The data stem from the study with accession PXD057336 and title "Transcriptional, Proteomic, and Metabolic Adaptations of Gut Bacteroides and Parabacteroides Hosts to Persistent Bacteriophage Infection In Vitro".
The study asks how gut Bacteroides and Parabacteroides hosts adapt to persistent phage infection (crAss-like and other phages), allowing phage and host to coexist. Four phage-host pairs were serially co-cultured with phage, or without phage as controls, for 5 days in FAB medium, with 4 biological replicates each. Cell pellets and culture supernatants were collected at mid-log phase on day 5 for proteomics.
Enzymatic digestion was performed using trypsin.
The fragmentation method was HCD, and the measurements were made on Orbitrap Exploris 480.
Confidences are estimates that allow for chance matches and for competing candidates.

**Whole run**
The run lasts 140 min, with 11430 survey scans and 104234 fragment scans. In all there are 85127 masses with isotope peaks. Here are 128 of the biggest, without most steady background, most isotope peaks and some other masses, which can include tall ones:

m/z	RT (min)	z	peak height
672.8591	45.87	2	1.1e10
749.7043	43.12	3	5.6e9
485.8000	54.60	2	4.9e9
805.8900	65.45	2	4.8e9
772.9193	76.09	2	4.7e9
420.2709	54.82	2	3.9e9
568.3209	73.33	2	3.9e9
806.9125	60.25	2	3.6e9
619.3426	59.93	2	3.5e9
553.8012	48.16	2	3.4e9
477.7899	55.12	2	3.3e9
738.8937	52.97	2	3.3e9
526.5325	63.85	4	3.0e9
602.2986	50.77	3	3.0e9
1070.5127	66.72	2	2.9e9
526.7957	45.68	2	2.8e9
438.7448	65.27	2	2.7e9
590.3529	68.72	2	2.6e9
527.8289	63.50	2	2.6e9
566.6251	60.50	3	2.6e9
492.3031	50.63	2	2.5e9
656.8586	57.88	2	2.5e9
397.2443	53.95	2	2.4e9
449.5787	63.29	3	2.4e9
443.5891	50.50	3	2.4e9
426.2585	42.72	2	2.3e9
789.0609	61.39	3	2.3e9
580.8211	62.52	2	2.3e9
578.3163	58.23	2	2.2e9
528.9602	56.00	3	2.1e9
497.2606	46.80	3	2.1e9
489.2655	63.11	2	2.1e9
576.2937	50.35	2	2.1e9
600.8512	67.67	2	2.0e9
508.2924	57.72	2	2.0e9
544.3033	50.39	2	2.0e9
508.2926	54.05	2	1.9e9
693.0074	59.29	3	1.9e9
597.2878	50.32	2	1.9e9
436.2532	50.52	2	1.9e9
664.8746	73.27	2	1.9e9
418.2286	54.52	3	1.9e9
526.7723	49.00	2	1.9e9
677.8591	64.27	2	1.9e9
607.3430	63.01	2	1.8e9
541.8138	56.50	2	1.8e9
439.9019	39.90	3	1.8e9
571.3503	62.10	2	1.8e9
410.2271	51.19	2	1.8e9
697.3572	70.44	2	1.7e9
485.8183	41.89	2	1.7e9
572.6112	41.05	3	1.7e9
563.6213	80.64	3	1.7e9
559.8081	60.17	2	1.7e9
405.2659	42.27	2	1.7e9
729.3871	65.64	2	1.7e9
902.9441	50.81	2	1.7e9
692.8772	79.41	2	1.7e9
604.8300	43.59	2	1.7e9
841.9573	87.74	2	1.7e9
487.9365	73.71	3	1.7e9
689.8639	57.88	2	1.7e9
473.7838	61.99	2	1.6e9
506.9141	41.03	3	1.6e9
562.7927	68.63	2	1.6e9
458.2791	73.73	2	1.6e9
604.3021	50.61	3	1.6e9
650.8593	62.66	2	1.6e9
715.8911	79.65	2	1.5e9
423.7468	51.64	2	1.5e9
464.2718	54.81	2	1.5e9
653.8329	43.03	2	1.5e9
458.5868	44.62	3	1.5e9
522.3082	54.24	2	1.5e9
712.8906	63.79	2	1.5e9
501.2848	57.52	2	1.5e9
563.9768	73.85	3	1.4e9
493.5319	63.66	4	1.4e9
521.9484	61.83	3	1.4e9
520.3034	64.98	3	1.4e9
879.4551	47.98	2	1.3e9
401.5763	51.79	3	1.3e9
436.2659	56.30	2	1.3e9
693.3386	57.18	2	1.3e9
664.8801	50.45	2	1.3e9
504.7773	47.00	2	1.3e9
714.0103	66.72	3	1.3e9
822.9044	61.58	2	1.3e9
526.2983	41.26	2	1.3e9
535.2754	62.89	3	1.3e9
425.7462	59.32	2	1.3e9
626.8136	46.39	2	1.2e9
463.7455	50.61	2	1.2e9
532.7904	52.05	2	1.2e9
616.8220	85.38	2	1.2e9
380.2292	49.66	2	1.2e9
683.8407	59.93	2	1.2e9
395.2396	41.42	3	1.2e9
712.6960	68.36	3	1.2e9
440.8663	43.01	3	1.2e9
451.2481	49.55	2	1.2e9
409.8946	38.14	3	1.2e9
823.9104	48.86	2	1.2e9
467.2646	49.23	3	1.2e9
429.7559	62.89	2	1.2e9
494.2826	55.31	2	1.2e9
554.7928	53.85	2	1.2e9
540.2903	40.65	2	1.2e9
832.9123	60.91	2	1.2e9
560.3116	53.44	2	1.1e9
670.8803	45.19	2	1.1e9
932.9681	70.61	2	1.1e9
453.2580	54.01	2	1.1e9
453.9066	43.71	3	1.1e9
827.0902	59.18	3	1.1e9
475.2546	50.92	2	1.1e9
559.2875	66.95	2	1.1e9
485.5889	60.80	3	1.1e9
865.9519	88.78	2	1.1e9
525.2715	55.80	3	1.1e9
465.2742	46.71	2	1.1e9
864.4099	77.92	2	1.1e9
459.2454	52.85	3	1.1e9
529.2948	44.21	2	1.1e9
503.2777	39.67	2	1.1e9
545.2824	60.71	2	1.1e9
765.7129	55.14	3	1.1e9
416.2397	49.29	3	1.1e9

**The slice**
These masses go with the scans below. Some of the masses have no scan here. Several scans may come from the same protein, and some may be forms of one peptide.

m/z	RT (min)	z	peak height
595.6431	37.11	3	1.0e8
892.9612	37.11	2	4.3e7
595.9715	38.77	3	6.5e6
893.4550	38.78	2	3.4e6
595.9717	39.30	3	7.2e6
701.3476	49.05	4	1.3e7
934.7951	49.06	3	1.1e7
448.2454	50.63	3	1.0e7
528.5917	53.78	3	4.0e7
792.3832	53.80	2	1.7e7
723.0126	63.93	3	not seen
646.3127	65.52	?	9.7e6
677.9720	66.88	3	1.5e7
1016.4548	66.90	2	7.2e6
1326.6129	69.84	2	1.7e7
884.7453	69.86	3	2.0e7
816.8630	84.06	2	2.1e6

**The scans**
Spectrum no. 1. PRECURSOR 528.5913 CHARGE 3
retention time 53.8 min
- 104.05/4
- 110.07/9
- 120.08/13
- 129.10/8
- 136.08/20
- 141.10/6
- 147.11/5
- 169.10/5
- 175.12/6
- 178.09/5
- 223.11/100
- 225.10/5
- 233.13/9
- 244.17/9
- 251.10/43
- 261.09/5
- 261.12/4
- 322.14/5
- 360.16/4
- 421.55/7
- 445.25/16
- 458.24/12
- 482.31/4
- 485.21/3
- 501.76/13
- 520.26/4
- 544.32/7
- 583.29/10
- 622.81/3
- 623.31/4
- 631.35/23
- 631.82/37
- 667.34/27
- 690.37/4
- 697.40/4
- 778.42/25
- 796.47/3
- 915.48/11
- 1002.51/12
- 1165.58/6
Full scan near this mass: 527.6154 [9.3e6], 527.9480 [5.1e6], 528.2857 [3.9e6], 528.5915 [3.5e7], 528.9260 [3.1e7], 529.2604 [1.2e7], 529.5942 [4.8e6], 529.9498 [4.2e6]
Labelled peaks:
* 175.12 = y1 +R
* 445.25 = y5
* 544.32 = y6 +V
* 631.35 = y7 +S
* 778.42 = y8 +F
* 915.48 = y9 +H
* 458.24 = y9++
* 1002.51 = y10 +S
* 501.76 = y10++
* 1165.58 = y11 +Y
* 583.29 = y11++
* 631.82 = y12++ +P
* 421.55 = y12+++
* 667.34 = y13++ +A
* 251.10 = b2 +SY
* 322.14 = b3 +A
* 622.81 = y12-H2O++
* 223.11 = a2
* 141.10 = internal AP-CO
* 169.10 = internal AP
* 225.10 = internal SH
* 233.13 = internal PY-CO
* 261.12 = internal PY
* 485.21 = internal PYSH
* 110.07 = immonium H
* 120.08 = immonium F
* 136.08 = immonium Y
* 623.31 = y12-H2O++ iso1
Possible sequences:
1) SYAPYSHFSVGAAAR | 99%
Source protein: Cytidine deaminase (cdd, A0A3E4KQJ2, Bacteroides intestinalis)

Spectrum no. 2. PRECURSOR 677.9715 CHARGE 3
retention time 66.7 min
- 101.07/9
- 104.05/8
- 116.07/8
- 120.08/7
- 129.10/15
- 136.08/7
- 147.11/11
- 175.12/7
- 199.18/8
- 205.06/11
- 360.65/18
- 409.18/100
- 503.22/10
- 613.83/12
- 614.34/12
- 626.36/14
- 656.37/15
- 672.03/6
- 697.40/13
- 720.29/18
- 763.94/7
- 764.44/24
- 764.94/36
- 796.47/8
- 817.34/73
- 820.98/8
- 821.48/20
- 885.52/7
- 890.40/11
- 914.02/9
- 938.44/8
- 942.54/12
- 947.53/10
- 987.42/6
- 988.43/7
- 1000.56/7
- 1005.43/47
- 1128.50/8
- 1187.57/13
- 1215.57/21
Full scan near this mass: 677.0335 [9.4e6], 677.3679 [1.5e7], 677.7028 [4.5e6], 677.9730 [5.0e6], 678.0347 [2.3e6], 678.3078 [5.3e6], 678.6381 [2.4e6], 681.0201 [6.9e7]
Labelled peaks:
* 175.12 = y1 +R
* 720.29 = y6
* 360.65 = y6++
* 817.34 = y7 +P
* 409.18 = y7++
* 890.40 = b7
* 1005.43 = b8 +D
* 503.22 = b8++
* 1215.57 = b10 +PI
* 987.42 = b8-H2O
* 1187.57 = a10
* 120.08 = immonium F
* 988.43 = b8-H2O iso1
Possible sequences:
1) NERDFLDDPIPPC[Carbamidomethyl]GAC[Carbamidomethyl]R | 90%
Source protein: Cytidine deaminase (cdd, A0A3E4KQJ2, Bacteroides intestinalis)

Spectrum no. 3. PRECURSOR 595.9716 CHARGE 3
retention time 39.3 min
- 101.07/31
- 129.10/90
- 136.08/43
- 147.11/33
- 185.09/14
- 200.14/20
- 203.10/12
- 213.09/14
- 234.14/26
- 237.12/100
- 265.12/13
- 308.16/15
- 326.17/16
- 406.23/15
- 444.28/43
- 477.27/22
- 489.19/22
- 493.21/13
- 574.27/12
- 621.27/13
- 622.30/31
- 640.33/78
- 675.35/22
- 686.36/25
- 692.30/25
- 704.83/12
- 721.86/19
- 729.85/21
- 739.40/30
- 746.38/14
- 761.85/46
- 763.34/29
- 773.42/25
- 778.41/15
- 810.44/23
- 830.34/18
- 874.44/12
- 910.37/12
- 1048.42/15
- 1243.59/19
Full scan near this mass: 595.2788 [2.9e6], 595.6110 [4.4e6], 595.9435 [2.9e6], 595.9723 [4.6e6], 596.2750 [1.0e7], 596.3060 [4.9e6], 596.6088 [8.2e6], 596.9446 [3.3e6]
Labelled peaks:
* 147.11 = y1 +K
* 234.14 = y2 +S
* 444.28 = y4 +PL
* 773.42 = y7 +SNQ
* 1243.59 = y12
* 622.30 = y12++
* 721.86 = y14++ +AK
* 778.41 = y15++ +I
* 129.10 = y1-H2O
* 213.09 = b2-H2O
* 326.17 = b3-H2O
* 203.10 = a2
* 101.07 = immonium Q
Possible sequences:
1) ETIAKPSGNN[Deamidated]SNQPLSK | 50%
2) ETIAKPSGN[Deamidated]NSNQPLSK | 35%
Source protein: Flotillin-like protein FloA (floA, A0AB37MAW9, Bacteroides intestinalis)

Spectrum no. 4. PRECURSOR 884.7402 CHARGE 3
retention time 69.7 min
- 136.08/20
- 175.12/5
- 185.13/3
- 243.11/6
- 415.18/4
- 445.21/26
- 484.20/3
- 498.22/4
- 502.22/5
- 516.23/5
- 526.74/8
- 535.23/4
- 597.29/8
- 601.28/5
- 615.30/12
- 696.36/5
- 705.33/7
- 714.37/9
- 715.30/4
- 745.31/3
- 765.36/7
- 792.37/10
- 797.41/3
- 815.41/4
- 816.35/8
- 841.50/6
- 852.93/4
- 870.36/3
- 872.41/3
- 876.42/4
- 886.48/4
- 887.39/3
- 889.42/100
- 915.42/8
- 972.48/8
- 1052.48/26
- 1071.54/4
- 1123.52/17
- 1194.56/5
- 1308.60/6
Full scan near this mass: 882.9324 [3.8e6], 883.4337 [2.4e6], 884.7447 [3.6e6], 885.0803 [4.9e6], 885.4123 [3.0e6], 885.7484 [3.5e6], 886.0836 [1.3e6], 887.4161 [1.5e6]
Labelled peaks:
* 175.12 = y1 +R
* 535.23 = y4 +C[Carbamidomethyl]AE
* 705.33 = y6 +GL
* 792.37 = y7 +S
* 889.42 = y8 +P
* 445.21 = y8++
* 1052.48 = y9 +Y
* 526.74 = y9++
* 1123.52 = y10 +A
* 1194.56 = y11 +A
* 1308.60 = y12 +N
* 185.13 = b2 +LA
* 516.23 = b5 +DDT
* 615.30 = b6 +V
* 714.37 = b7 +V
* 815.41 = b8 +T
* 498.22 = b5-H2O
* 597.29 = b6-H2O
* 696.36 = b7-H2O
* 797.41 = b8-H2O
* 243.11 = internal NQ
* 136.08 = immonium Y
Possible sequences:
1) LADDTVVTGTNQENAAYPSGLC[Carbamidomethyl]AER | 90%
Source protein: Cytidine deaminase (cdd, A0A3E4KQJ2, Bacteroides intestinalis)

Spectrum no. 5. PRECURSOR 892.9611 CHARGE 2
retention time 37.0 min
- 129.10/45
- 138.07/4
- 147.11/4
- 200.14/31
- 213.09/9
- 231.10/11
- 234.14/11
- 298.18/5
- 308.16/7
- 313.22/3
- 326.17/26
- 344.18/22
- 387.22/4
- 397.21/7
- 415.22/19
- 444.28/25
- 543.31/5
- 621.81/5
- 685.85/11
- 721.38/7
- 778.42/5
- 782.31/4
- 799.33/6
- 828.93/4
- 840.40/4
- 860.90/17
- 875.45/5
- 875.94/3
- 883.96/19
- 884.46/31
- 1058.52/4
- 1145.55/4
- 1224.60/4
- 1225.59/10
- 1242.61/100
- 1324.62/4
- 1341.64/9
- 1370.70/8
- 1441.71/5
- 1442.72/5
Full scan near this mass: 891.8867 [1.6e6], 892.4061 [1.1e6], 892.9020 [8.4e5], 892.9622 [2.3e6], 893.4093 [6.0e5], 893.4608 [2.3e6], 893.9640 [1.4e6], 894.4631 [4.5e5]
Labelled peaks:
* 147.11 = y1 +K
* 234.14 = y2 +S
* 444.28 = y4 +PL
* 1058.52 = y10
* 1145.55 = y11 +S
* 1242.61 = y12 +P
* 621.81 = y12++
* 1370.70 = y13 +K
* 685.85 = y13++
* 721.38 = y14++ +A
* 231.10 = b2 +ET
* 344.18 = b3 +I
* 415.22 = b4 +A
* 543.31 = b5 +K
* 1341.64 = b13
* 129.10 = y1-H2O
* 1224.60 = y12-H2O
* 1225.59 = y12-NH3
* 213.09 = b2-H2O
* 326.17 = b3-H2O
* 397.21 = b4-H2O
* 1324.62 = b13-NH3
* 387.22 = a4
* 883.96 = p-H2O++
* 200.14 = internal AK
* 298.18 = internal PLS
* 313.22 = internal IAK
* 884.46 = p-H2O++ iso1
Possible sequences:
1) ETIAKPSGNNSNQPLSK | 99%
Source protein: Flotillin-like protein FloA (floA, A0AB37MAW9, Bacteroides intestinalis)

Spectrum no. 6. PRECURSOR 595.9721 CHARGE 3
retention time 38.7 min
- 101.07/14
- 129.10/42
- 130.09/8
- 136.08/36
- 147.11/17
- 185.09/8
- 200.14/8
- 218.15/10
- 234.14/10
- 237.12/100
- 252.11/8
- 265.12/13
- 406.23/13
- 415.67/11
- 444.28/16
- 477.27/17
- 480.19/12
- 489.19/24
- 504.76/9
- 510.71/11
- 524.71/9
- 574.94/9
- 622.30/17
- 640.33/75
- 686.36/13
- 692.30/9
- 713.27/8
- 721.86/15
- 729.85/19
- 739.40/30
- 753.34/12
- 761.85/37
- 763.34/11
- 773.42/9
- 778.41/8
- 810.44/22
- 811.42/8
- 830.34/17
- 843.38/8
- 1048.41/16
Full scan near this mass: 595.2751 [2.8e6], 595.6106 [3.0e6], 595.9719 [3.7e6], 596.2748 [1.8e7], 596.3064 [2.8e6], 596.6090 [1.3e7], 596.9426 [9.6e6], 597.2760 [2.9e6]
Labelled peaks:
* 147.11 = y1 +K
* 234.14 = y2 +S
* 444.28 = y4 +PL
* 773.42 = y7 +SNQ
* 622.30 = y12++
* 721.86 = y14++ +AK
* 778.41 = y15++ +I
* 129.10 = y1-H2O
* 130.09 = y1-NH3
* 101.07 = immonium Q
Possible sequences:
1) ETIAKPSGNN[Deamidated]SNQPLSK | 45%
2) ETIAKPSGN[Deamidated]NSNQPLSK | 35%
Source protein: Flotillin-like protein FloA (floA, A0AB37MAW9, Bacteroides intestinalis)

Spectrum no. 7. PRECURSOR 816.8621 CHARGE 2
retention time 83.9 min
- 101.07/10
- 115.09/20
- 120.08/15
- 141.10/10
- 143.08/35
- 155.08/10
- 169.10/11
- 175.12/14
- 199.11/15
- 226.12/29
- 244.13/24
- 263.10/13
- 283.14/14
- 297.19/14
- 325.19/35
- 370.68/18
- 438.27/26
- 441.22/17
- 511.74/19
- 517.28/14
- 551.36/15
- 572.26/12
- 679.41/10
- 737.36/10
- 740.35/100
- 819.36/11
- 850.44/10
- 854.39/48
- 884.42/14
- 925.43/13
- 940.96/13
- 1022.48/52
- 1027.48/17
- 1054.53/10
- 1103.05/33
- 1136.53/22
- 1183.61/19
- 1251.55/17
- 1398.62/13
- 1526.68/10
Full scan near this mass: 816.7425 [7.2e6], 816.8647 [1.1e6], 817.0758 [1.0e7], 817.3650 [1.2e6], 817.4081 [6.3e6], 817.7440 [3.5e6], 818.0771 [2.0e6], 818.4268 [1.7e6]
Labelled peaks:
* 175.12 = y1 +R
* 1027.48 = y9
* 263.10 = b2 +DF
* 120.08 = immonium F
Possible sequences:
1) DFLDDPIPPC[Carbamidomethyl]GAC[Carbamidomethyl]R | 60%
Source protein: Cytidine deaminase (cdd, A0A3E4KQJ2, Bacteroides intestinalis), if the peptide is right
Probable co-eluting peptide: AATPGAVILQQFDNPANPAMHER/3 at m/z 816.74, with b2 143.08, b3 244.13, y3 441.22, y4 572.26, y6 740.35, y7 854.39, y8 925.43, y9 1022.48, y10 1136.53, y11 1251.55, y12 1398.62, y13 1526.68

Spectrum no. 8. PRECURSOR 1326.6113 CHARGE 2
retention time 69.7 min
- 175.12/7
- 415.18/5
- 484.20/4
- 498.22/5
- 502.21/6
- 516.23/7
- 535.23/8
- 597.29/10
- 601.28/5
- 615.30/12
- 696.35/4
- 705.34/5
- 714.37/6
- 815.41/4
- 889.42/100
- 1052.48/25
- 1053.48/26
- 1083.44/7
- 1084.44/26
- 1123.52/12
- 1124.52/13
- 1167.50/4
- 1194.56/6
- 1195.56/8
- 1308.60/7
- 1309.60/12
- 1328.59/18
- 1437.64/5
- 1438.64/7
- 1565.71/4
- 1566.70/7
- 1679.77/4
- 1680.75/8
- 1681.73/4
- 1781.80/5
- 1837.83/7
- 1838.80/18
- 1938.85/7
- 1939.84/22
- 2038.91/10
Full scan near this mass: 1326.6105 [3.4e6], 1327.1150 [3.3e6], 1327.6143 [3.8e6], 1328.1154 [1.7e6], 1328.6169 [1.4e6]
Same neutral mass as scan 4, in a different charge state and at about the same time. The peaks in common include that scan's y1, y4, y6, y8, y9, y10, y11 and y12.
Labelled peaks:
* 175.12 = y1 +R
* 535.23 = y4 +C[Carbamidomethyl]AE
* 705.34 = y6 +GL
* 889.42 = y8 +PS
* 1052.48 = y9 +Y
* 1123.52 = y10 +A
* 1194.56 = y11 +A
* 1308.60 = y12 +N
* 1437.64 = y13 +E
* 1565.71 = y14 +Q
* 1938.85 = y18
* 516.23 = b5
* 615.30 = b6 +V
* 714.37 = b7 +V
* 815.41 = b8 +T
* 498.22 = b5-H2O
* 597.29 = b6-H2O
* 696.35 = b7-H2O
* 1053.48 = y9 iso1
* 1124.52 = y10 iso1
* 1195.56 = y11 iso1
* 1438.64 = y13 iso1
* 1566.70 = y14 iso1
Possible sequences:
1) LADDTVVTGTNQENAAYPSGLC[Carbamidomethyl]AER | 99%
Source protein: Cytidine deaminase (cdd, A0A3E4KQJ2, Bacteroides intestinalis)

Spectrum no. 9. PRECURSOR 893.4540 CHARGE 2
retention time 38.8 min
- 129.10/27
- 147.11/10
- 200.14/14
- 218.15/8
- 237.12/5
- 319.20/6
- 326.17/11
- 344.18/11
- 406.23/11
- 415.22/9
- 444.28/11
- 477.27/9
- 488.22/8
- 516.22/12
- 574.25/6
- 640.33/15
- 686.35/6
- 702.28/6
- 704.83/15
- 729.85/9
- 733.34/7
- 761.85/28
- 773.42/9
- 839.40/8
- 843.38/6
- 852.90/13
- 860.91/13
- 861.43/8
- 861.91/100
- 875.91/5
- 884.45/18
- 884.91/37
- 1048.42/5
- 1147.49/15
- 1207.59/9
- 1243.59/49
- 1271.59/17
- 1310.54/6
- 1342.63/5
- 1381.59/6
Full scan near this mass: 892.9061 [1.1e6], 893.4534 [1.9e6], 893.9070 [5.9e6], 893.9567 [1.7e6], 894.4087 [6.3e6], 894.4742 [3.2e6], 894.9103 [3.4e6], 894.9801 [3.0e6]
Against scan 5, this peptide measures about 0.99 Da heavier. Recurring here: scan 5's b3, b4, y1 and y4. Shifted by that mass, divided by the ion's charge: scan 5's b13 to 1342.63, y12 to 1243.59, y13++ to 686.35.
Labelled peaks:
* 147.11 = y1 +K
* 444.28 = y4 +PLS
* 773.42 = y7 +SNQ
* 1243.59 = y12
* 686.35 = y13++ +K
* 344.18 = b3 +ETI
* 415.22 = b4 +A
* 1342.63 = b13
* 129.10 = y1-H2O
* 326.17 = b3-H2O
* 884.45 = p-H2O++
Possible sequences:
1) ETIAKPSGNN[Deamidated]SNQPLSK | 55%
2) ETIAKPSGN[Deamidated]NSNQPLSK | 25%
Source protein: Flotillin-like protein FloA (floA, A0AB37MAW9, Bacteroides intestinalis)

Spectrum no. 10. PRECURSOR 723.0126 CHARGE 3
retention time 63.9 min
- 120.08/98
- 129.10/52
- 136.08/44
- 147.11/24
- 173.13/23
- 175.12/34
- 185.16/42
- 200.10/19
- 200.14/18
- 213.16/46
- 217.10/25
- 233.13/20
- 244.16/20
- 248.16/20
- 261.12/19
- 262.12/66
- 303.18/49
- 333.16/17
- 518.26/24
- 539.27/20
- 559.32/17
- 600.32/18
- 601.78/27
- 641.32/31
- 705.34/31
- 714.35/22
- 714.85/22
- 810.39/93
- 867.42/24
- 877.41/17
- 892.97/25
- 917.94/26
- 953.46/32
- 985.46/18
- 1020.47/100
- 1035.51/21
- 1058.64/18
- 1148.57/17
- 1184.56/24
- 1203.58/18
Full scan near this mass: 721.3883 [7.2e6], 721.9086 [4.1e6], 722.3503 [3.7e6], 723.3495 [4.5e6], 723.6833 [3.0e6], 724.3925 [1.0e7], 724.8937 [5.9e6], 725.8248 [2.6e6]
Labelled peaks:
* 175.12 = y1 +R
* 303.18 = y2 +Q
* 1020.47 = y8
* 1148.57 = y9 +K
* 810.39 = y14++
* 867.42 = y15++ +N
* 917.94 = y16++ +T
* 953.46 = y17++ +A
* 262.12 = b2 +FN
* 333.16 = b3 +A
* 233.13 = internal PY-CO
* 261.12 = internal PY
* 600.32 = internal PGSVMK
* 120.08 = immonium F
* 136.08 = immonium Y
Possible sequences:
1) FNATNPGSVMKPYIDNDQR | 90%
Source protein: Vitamin B12 transporter BtuB (btuB_7, A0A6N2V314, Bacteroides intestinalis)

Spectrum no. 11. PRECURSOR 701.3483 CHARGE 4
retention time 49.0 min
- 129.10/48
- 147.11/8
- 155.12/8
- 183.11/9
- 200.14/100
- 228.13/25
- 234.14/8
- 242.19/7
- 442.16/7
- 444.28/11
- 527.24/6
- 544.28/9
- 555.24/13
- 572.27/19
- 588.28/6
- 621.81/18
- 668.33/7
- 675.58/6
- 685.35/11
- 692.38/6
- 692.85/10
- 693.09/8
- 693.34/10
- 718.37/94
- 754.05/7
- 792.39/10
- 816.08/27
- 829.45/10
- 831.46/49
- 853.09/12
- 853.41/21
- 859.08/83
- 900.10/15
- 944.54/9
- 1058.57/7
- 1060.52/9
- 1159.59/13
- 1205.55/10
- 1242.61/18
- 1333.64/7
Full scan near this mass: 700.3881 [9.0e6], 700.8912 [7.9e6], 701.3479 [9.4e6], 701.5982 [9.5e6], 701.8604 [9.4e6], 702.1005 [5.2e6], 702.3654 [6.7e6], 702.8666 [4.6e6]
Against scan 5, this peptide measures about 1017.46 Da heavier. The peaks in common include that scan's y1, y2, y4, y12 and y12++.
Labelled peaks:
* 147.11 = y1 +K
* 234.14 = y2 +S
* 444.28 = y4 +PL
* 1242.61 = y12
* 621.81 = y12++
* 754.05 = y21+++
* 792.39 = y22+++ +D
* 816.08 = y23+++ +A
* 859.08 = y24+++ +E
* 228.13 = b2 +NI
* 129.10 = y1-H2O
* 200.14 = a2
Possible sequences:
1) NIEADTSMRETIAKPSGNNSNQPLSK | 90%
Source protein: Flotillin-like protein FloA (floA, A0AB37MAW9, Bacteroides intestinalis)

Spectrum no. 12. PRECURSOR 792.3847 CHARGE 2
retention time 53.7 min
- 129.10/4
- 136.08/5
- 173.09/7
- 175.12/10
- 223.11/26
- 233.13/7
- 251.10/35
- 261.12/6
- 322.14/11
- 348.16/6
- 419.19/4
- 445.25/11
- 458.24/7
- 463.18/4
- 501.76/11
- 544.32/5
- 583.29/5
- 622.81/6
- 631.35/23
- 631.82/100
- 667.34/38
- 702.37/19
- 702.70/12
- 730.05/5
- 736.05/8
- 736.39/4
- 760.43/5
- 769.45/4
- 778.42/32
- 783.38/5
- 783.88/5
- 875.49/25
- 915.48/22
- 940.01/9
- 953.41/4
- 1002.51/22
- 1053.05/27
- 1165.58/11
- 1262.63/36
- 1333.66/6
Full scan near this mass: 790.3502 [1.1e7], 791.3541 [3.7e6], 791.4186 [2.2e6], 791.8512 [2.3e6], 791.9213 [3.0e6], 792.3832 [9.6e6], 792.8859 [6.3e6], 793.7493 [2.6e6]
The same neutral mass as scan 1, in a different charge state and at about the same time. Recurring here: scan 1's y9, y9++, y10, y10++, y11, y11++, y12++ and y13++.
Labelled peaks:
* 175.12 = y1 +R
* 445.25 = y5
* 544.32 = y6 +V
* 631.35 = y7 +S
* 778.42 = y8 +F
* 915.48 = y9 +H
* 458.24 = y9++
* 1002.51 = y10 +S
* 501.76 = y10++
* 1165.58 = y11 +Y
* 583.29 = y11++
* 1262.63 = y12 +P
* 631.82 = y12++
* 1333.66 = y13 +A
* 667.34 = y13++
* 251.10 = b2 +SY
* 322.14 = b3 +A
* 419.19 = b4 +P
* 953.41 = b8
* 622.81 = y12-H2O++
* 223.11 = a2
* 783.38 = p-H2O++
* 233.13 = internal PY-CO
* 261.12 = internal PY
* 348.16 = internal PYS
* 136.08 = immonium Y
* 783.88 = p-H2O++ iso1
Possible sequences:
1) SYAPYSHFSVGAAAR | 99%
Source protein: Cytidine deaminase (cdd, A0A3E4KQJ2, Bacteroides intestinalis)

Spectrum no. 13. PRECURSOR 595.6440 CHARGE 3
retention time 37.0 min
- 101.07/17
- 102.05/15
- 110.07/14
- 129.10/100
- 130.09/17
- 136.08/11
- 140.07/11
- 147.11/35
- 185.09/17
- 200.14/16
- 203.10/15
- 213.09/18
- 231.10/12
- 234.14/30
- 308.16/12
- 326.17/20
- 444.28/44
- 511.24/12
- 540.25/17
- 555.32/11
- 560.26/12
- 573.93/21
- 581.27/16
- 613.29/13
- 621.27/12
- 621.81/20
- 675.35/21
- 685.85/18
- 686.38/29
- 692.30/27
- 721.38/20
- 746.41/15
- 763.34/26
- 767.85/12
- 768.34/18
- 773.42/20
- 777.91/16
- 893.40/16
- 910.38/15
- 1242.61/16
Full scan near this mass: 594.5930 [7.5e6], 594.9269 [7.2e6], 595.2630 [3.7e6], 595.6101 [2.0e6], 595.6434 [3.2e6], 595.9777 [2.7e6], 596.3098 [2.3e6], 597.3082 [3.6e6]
The same neutral mass as scan 5, at another charge and at about the same time. Recurring here: that scan's b2, y1, y2, y4, y12, y12++, y13++ and y14++.
Labelled peaks:
* 147.11 = y1 +K
* 234.14 = y2 +S
* 444.28 = y4 +PL
* 686.38 = y6 +NQ
* 773.42 = y7 +S
* 1242.61 = y12
* 621.81 = y12++
* 685.85 = y13++ +K
* 721.38 = y14++ +A
* 777.91 = y15++ +I
* 231.10 = b2 +ET
* 129.10 = y1-H2O
* 130.09 = y1-NH3
* 555.32 = y5-NH3
* 613.29 = y12-NH3++
* 213.09 = b2-H2O
* 326.17 = b3-H2O
* 102.05 = a1
* 203.10 = a2
* 185.09 = internal PS
* 200.14 = internal AK
* 101.07 = immonium Q
Possible sequences:
1) ETIAKPSGNNSNQPLSK | 99%
Source protein: Flotillin-like protein FloA (floA, A0AB37MAW9, Bacteroides intestinalis)
Probable co-eluting peptide: KNTPYAAQM[Oxidation]AAQDC[Carbamidomethyl]AK/3 at m/z 595.27, with y5 621.27, b6 675.35, y6 692.30, y7 763.34, y8 910.38

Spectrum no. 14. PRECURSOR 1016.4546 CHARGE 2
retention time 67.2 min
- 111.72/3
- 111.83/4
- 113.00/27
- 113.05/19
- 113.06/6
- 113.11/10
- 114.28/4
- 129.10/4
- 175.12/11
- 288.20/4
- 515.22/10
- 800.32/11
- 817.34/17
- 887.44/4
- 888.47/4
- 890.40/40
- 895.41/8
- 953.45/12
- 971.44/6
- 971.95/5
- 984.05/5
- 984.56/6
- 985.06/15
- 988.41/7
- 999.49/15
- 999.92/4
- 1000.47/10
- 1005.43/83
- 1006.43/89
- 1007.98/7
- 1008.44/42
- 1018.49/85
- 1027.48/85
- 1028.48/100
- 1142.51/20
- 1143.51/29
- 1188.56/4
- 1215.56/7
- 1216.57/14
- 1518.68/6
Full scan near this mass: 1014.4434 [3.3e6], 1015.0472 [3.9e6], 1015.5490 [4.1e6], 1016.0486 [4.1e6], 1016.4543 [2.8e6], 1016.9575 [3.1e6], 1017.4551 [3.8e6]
Same neutral mass as scan 2, at another charge and at about the same time. The peaks in common include that scan's b7, b8, b10, y1 and y7.
Labelled peaks:
* 175.12 = y1 +R
* 817.34 = y7
* 1027.48 = y9 +PI
* 1142.51 = y10 +D
* 515.22 = b4
* 890.40 = b7 +FLD
* 1005.43 = b8 +D
* 1215.56 = b10 +PI
* 800.32 = y7-NH3
* 988.41 = b8-NH3
* 1006.43 = b8 iso1
* 1028.48 = y9 iso1
Possible sequences:
1) NERDFLDDPIPPC[Carbamidomethyl]GAC[Carbamidomethyl]R | 90%
Source protein: Cytidine deaminase (cdd, A0A3E4KQJ2, Bacteroides intestinalis)

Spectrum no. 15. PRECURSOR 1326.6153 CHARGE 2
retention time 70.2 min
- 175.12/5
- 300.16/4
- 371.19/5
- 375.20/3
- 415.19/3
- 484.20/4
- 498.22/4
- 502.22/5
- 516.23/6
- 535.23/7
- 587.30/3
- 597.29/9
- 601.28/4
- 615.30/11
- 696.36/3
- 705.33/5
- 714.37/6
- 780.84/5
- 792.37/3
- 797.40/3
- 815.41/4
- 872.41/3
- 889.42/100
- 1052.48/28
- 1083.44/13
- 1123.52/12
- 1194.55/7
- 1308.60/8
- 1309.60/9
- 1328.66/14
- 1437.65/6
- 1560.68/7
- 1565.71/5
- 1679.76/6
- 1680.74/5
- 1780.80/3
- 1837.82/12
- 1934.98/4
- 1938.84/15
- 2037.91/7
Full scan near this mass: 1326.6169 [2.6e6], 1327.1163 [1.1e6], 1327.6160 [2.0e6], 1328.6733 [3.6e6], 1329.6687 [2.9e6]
Same precursor as scan 8 and at about the same time. The peaks in common include that scan's y8, y9, y10, y11, y12, y13, y14 and y18.
Labelled peaks:
* 175.12 = y1 +R
* 375.20 = y3 +AE
* 535.23 = y4 +C[Carbamidomethyl]
* 705.33 = y6 +GL
* 792.37 = y7 +S
* 889.42 = y8 +P
* 1052.48 = y9 +Y
* 1123.52 = y10 +A
* 1194.55 = y11 +A
* 1308.60 = y12 +N
* 1437.65 = y13 +E
* 1565.71 = y14 +Q
* 1679.76 = y15 +N
* 1780.80 = y16 +T
* 1837.82 = y17 +G
* 1938.84 = y18 +T
* 2037.91 = y19 +V
* 300.16 = b3 +LAD
* 415.19 = b4 +D
* 516.23 = b5 +T
* 615.30 = b6 +V
* 714.37 = b7 +V
* 815.41 = b8 +T
* 498.22 = b5-H2O
* 597.29 = b6-H2O
* 696.36 = b7-H2O
* 797.40 = b8-H2O
* 587.30 = a6
* 1309.60 = y12 iso1
Possible sequences:
1) LADDTVVTGTNQENAAYPSGLC[Carbamidomethyl]AER | 99%
Source protein: Cytidine deaminase (cdd, A0A3E4KQJ2, Bacteroides intestinalis)

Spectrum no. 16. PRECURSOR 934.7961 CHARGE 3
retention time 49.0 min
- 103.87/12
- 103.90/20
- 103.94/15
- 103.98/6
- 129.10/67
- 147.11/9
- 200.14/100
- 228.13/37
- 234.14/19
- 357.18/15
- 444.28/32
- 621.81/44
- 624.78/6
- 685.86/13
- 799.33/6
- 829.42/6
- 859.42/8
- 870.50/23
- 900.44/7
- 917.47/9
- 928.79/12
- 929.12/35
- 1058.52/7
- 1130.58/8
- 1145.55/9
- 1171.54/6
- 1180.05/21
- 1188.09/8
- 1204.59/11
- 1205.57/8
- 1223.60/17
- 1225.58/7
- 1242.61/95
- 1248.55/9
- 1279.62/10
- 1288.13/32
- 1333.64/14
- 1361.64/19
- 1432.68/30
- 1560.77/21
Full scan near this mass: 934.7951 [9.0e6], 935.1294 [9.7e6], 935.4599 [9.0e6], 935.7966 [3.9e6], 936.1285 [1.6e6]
The same neutral mass as scan 11, at another charge and at about the same time. The peaks in common include that scan's b2, y1, y2, y4, y12 and y12++.
Labelled peaks:
* 147.11 = y1 +K
* 234.14 = y2 +S
* 444.28 = y4 +PL
* 1058.52 = y10
* 1145.55 = y11 +S
* 1242.61 = y12 +P
* 621.81 = y12++
* 685.86 = y13++ +K
* 1130.58 = y21++
* 1188.09 = y22++ +D
* 1223.60 = y23++ +A
* 1288.13 = y24++ +E
* 228.13 = b2 +NI
* 357.18 = b3 +E
* 1248.55 = b11
* 624.78 = b11++
* 1361.64 = b12 +I
* 1432.68 = b13 +A
* 1560.77 = b14 +K
* 829.42 = b15++ +P
* 1180.05 = b22++
* 129.10 = y1-H2O
* 1225.58 = y12-NH3
* 1279.62 = y24-NH3++
* 1171.54 = b22-NH3++
* 200.14 = a2
* 1333.64 = a12
* 928.79 = p-H2O+++
* 929.12 = p-NH3+++
Possible sequences:
1) NIEADTSMRETIAKPSGNNSNQPLSK | 99%
Source protein: Flotillin-like protein FloA (floA, A0AB37MAW9, Bacteroides intestinalis)

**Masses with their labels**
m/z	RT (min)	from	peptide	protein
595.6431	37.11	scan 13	ETIAKPSGNNSNQPLSK	floA
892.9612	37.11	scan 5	ETIAKPSGNNSNQPLSK	floA
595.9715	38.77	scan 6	ETIAKPSGNN[Deamidated]SNQPLSK (site uncertain)	floA
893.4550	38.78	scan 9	ETIAKPSGNN[Deamidated]SNQPLSK (site uncertain)	floA
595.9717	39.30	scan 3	ETIAKPSGNN[Deamidated]SNQPLSK (site uncertain)	floA
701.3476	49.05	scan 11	NIEADTSMRETIAKPSGNNSNQPLSK	floA
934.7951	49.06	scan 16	NIEADTSMRETIAKPSGNNSNQPLSK	floA
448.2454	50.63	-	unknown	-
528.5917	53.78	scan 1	SYAPYSHFSVGAAAR	cdd
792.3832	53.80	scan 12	SYAPYSHFSVGAAAR	cdd
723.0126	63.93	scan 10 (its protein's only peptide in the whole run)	FNATNPGSVMKPYIDNDQR	Vitamin B12 transporter BtuB (A0A6N2V314) (rests on one peptide)
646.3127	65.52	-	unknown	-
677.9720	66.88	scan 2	NERDFLDDPIPPC[Carbamidomethyl]GAC[Carbamidomethyl]R	cdd
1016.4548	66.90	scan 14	NERDFLDDPIPPC[Carbamidomethyl]GAC[Carbamidomethyl]R	cdd
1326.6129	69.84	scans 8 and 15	LADDTVVTGTNQENAAYPSGLC[Carbamidomethyl]AER	cdd
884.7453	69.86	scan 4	LADDTVVTGTNQENAAYPSGLC[Carbamidomethyl]AER	cdd
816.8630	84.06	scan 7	DFLDDPIPPC[Carbamidomethyl]GAC[Carbamidomethyl]R (uncertain)	cdd, if the peptide is right

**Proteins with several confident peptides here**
- Scans 1, 2, 4, 8, 12, 14 and 15: 3 peptides of Cytidine deaminase (cdd, A0A3E4KQJ2, Bacteroides intestinalis). These scans cover residues 36-75 and 99-115 of its 159 residues. Scan 7 may belong here too.
- Scans 3, 5, 6, 9, 11, 13 and 16: 2 peptides of Flotillin-like protein FloA (floA, A0AB37MAW9, Bacteroides intestinalis). These scans cover residues 308-333 of its 333 residues.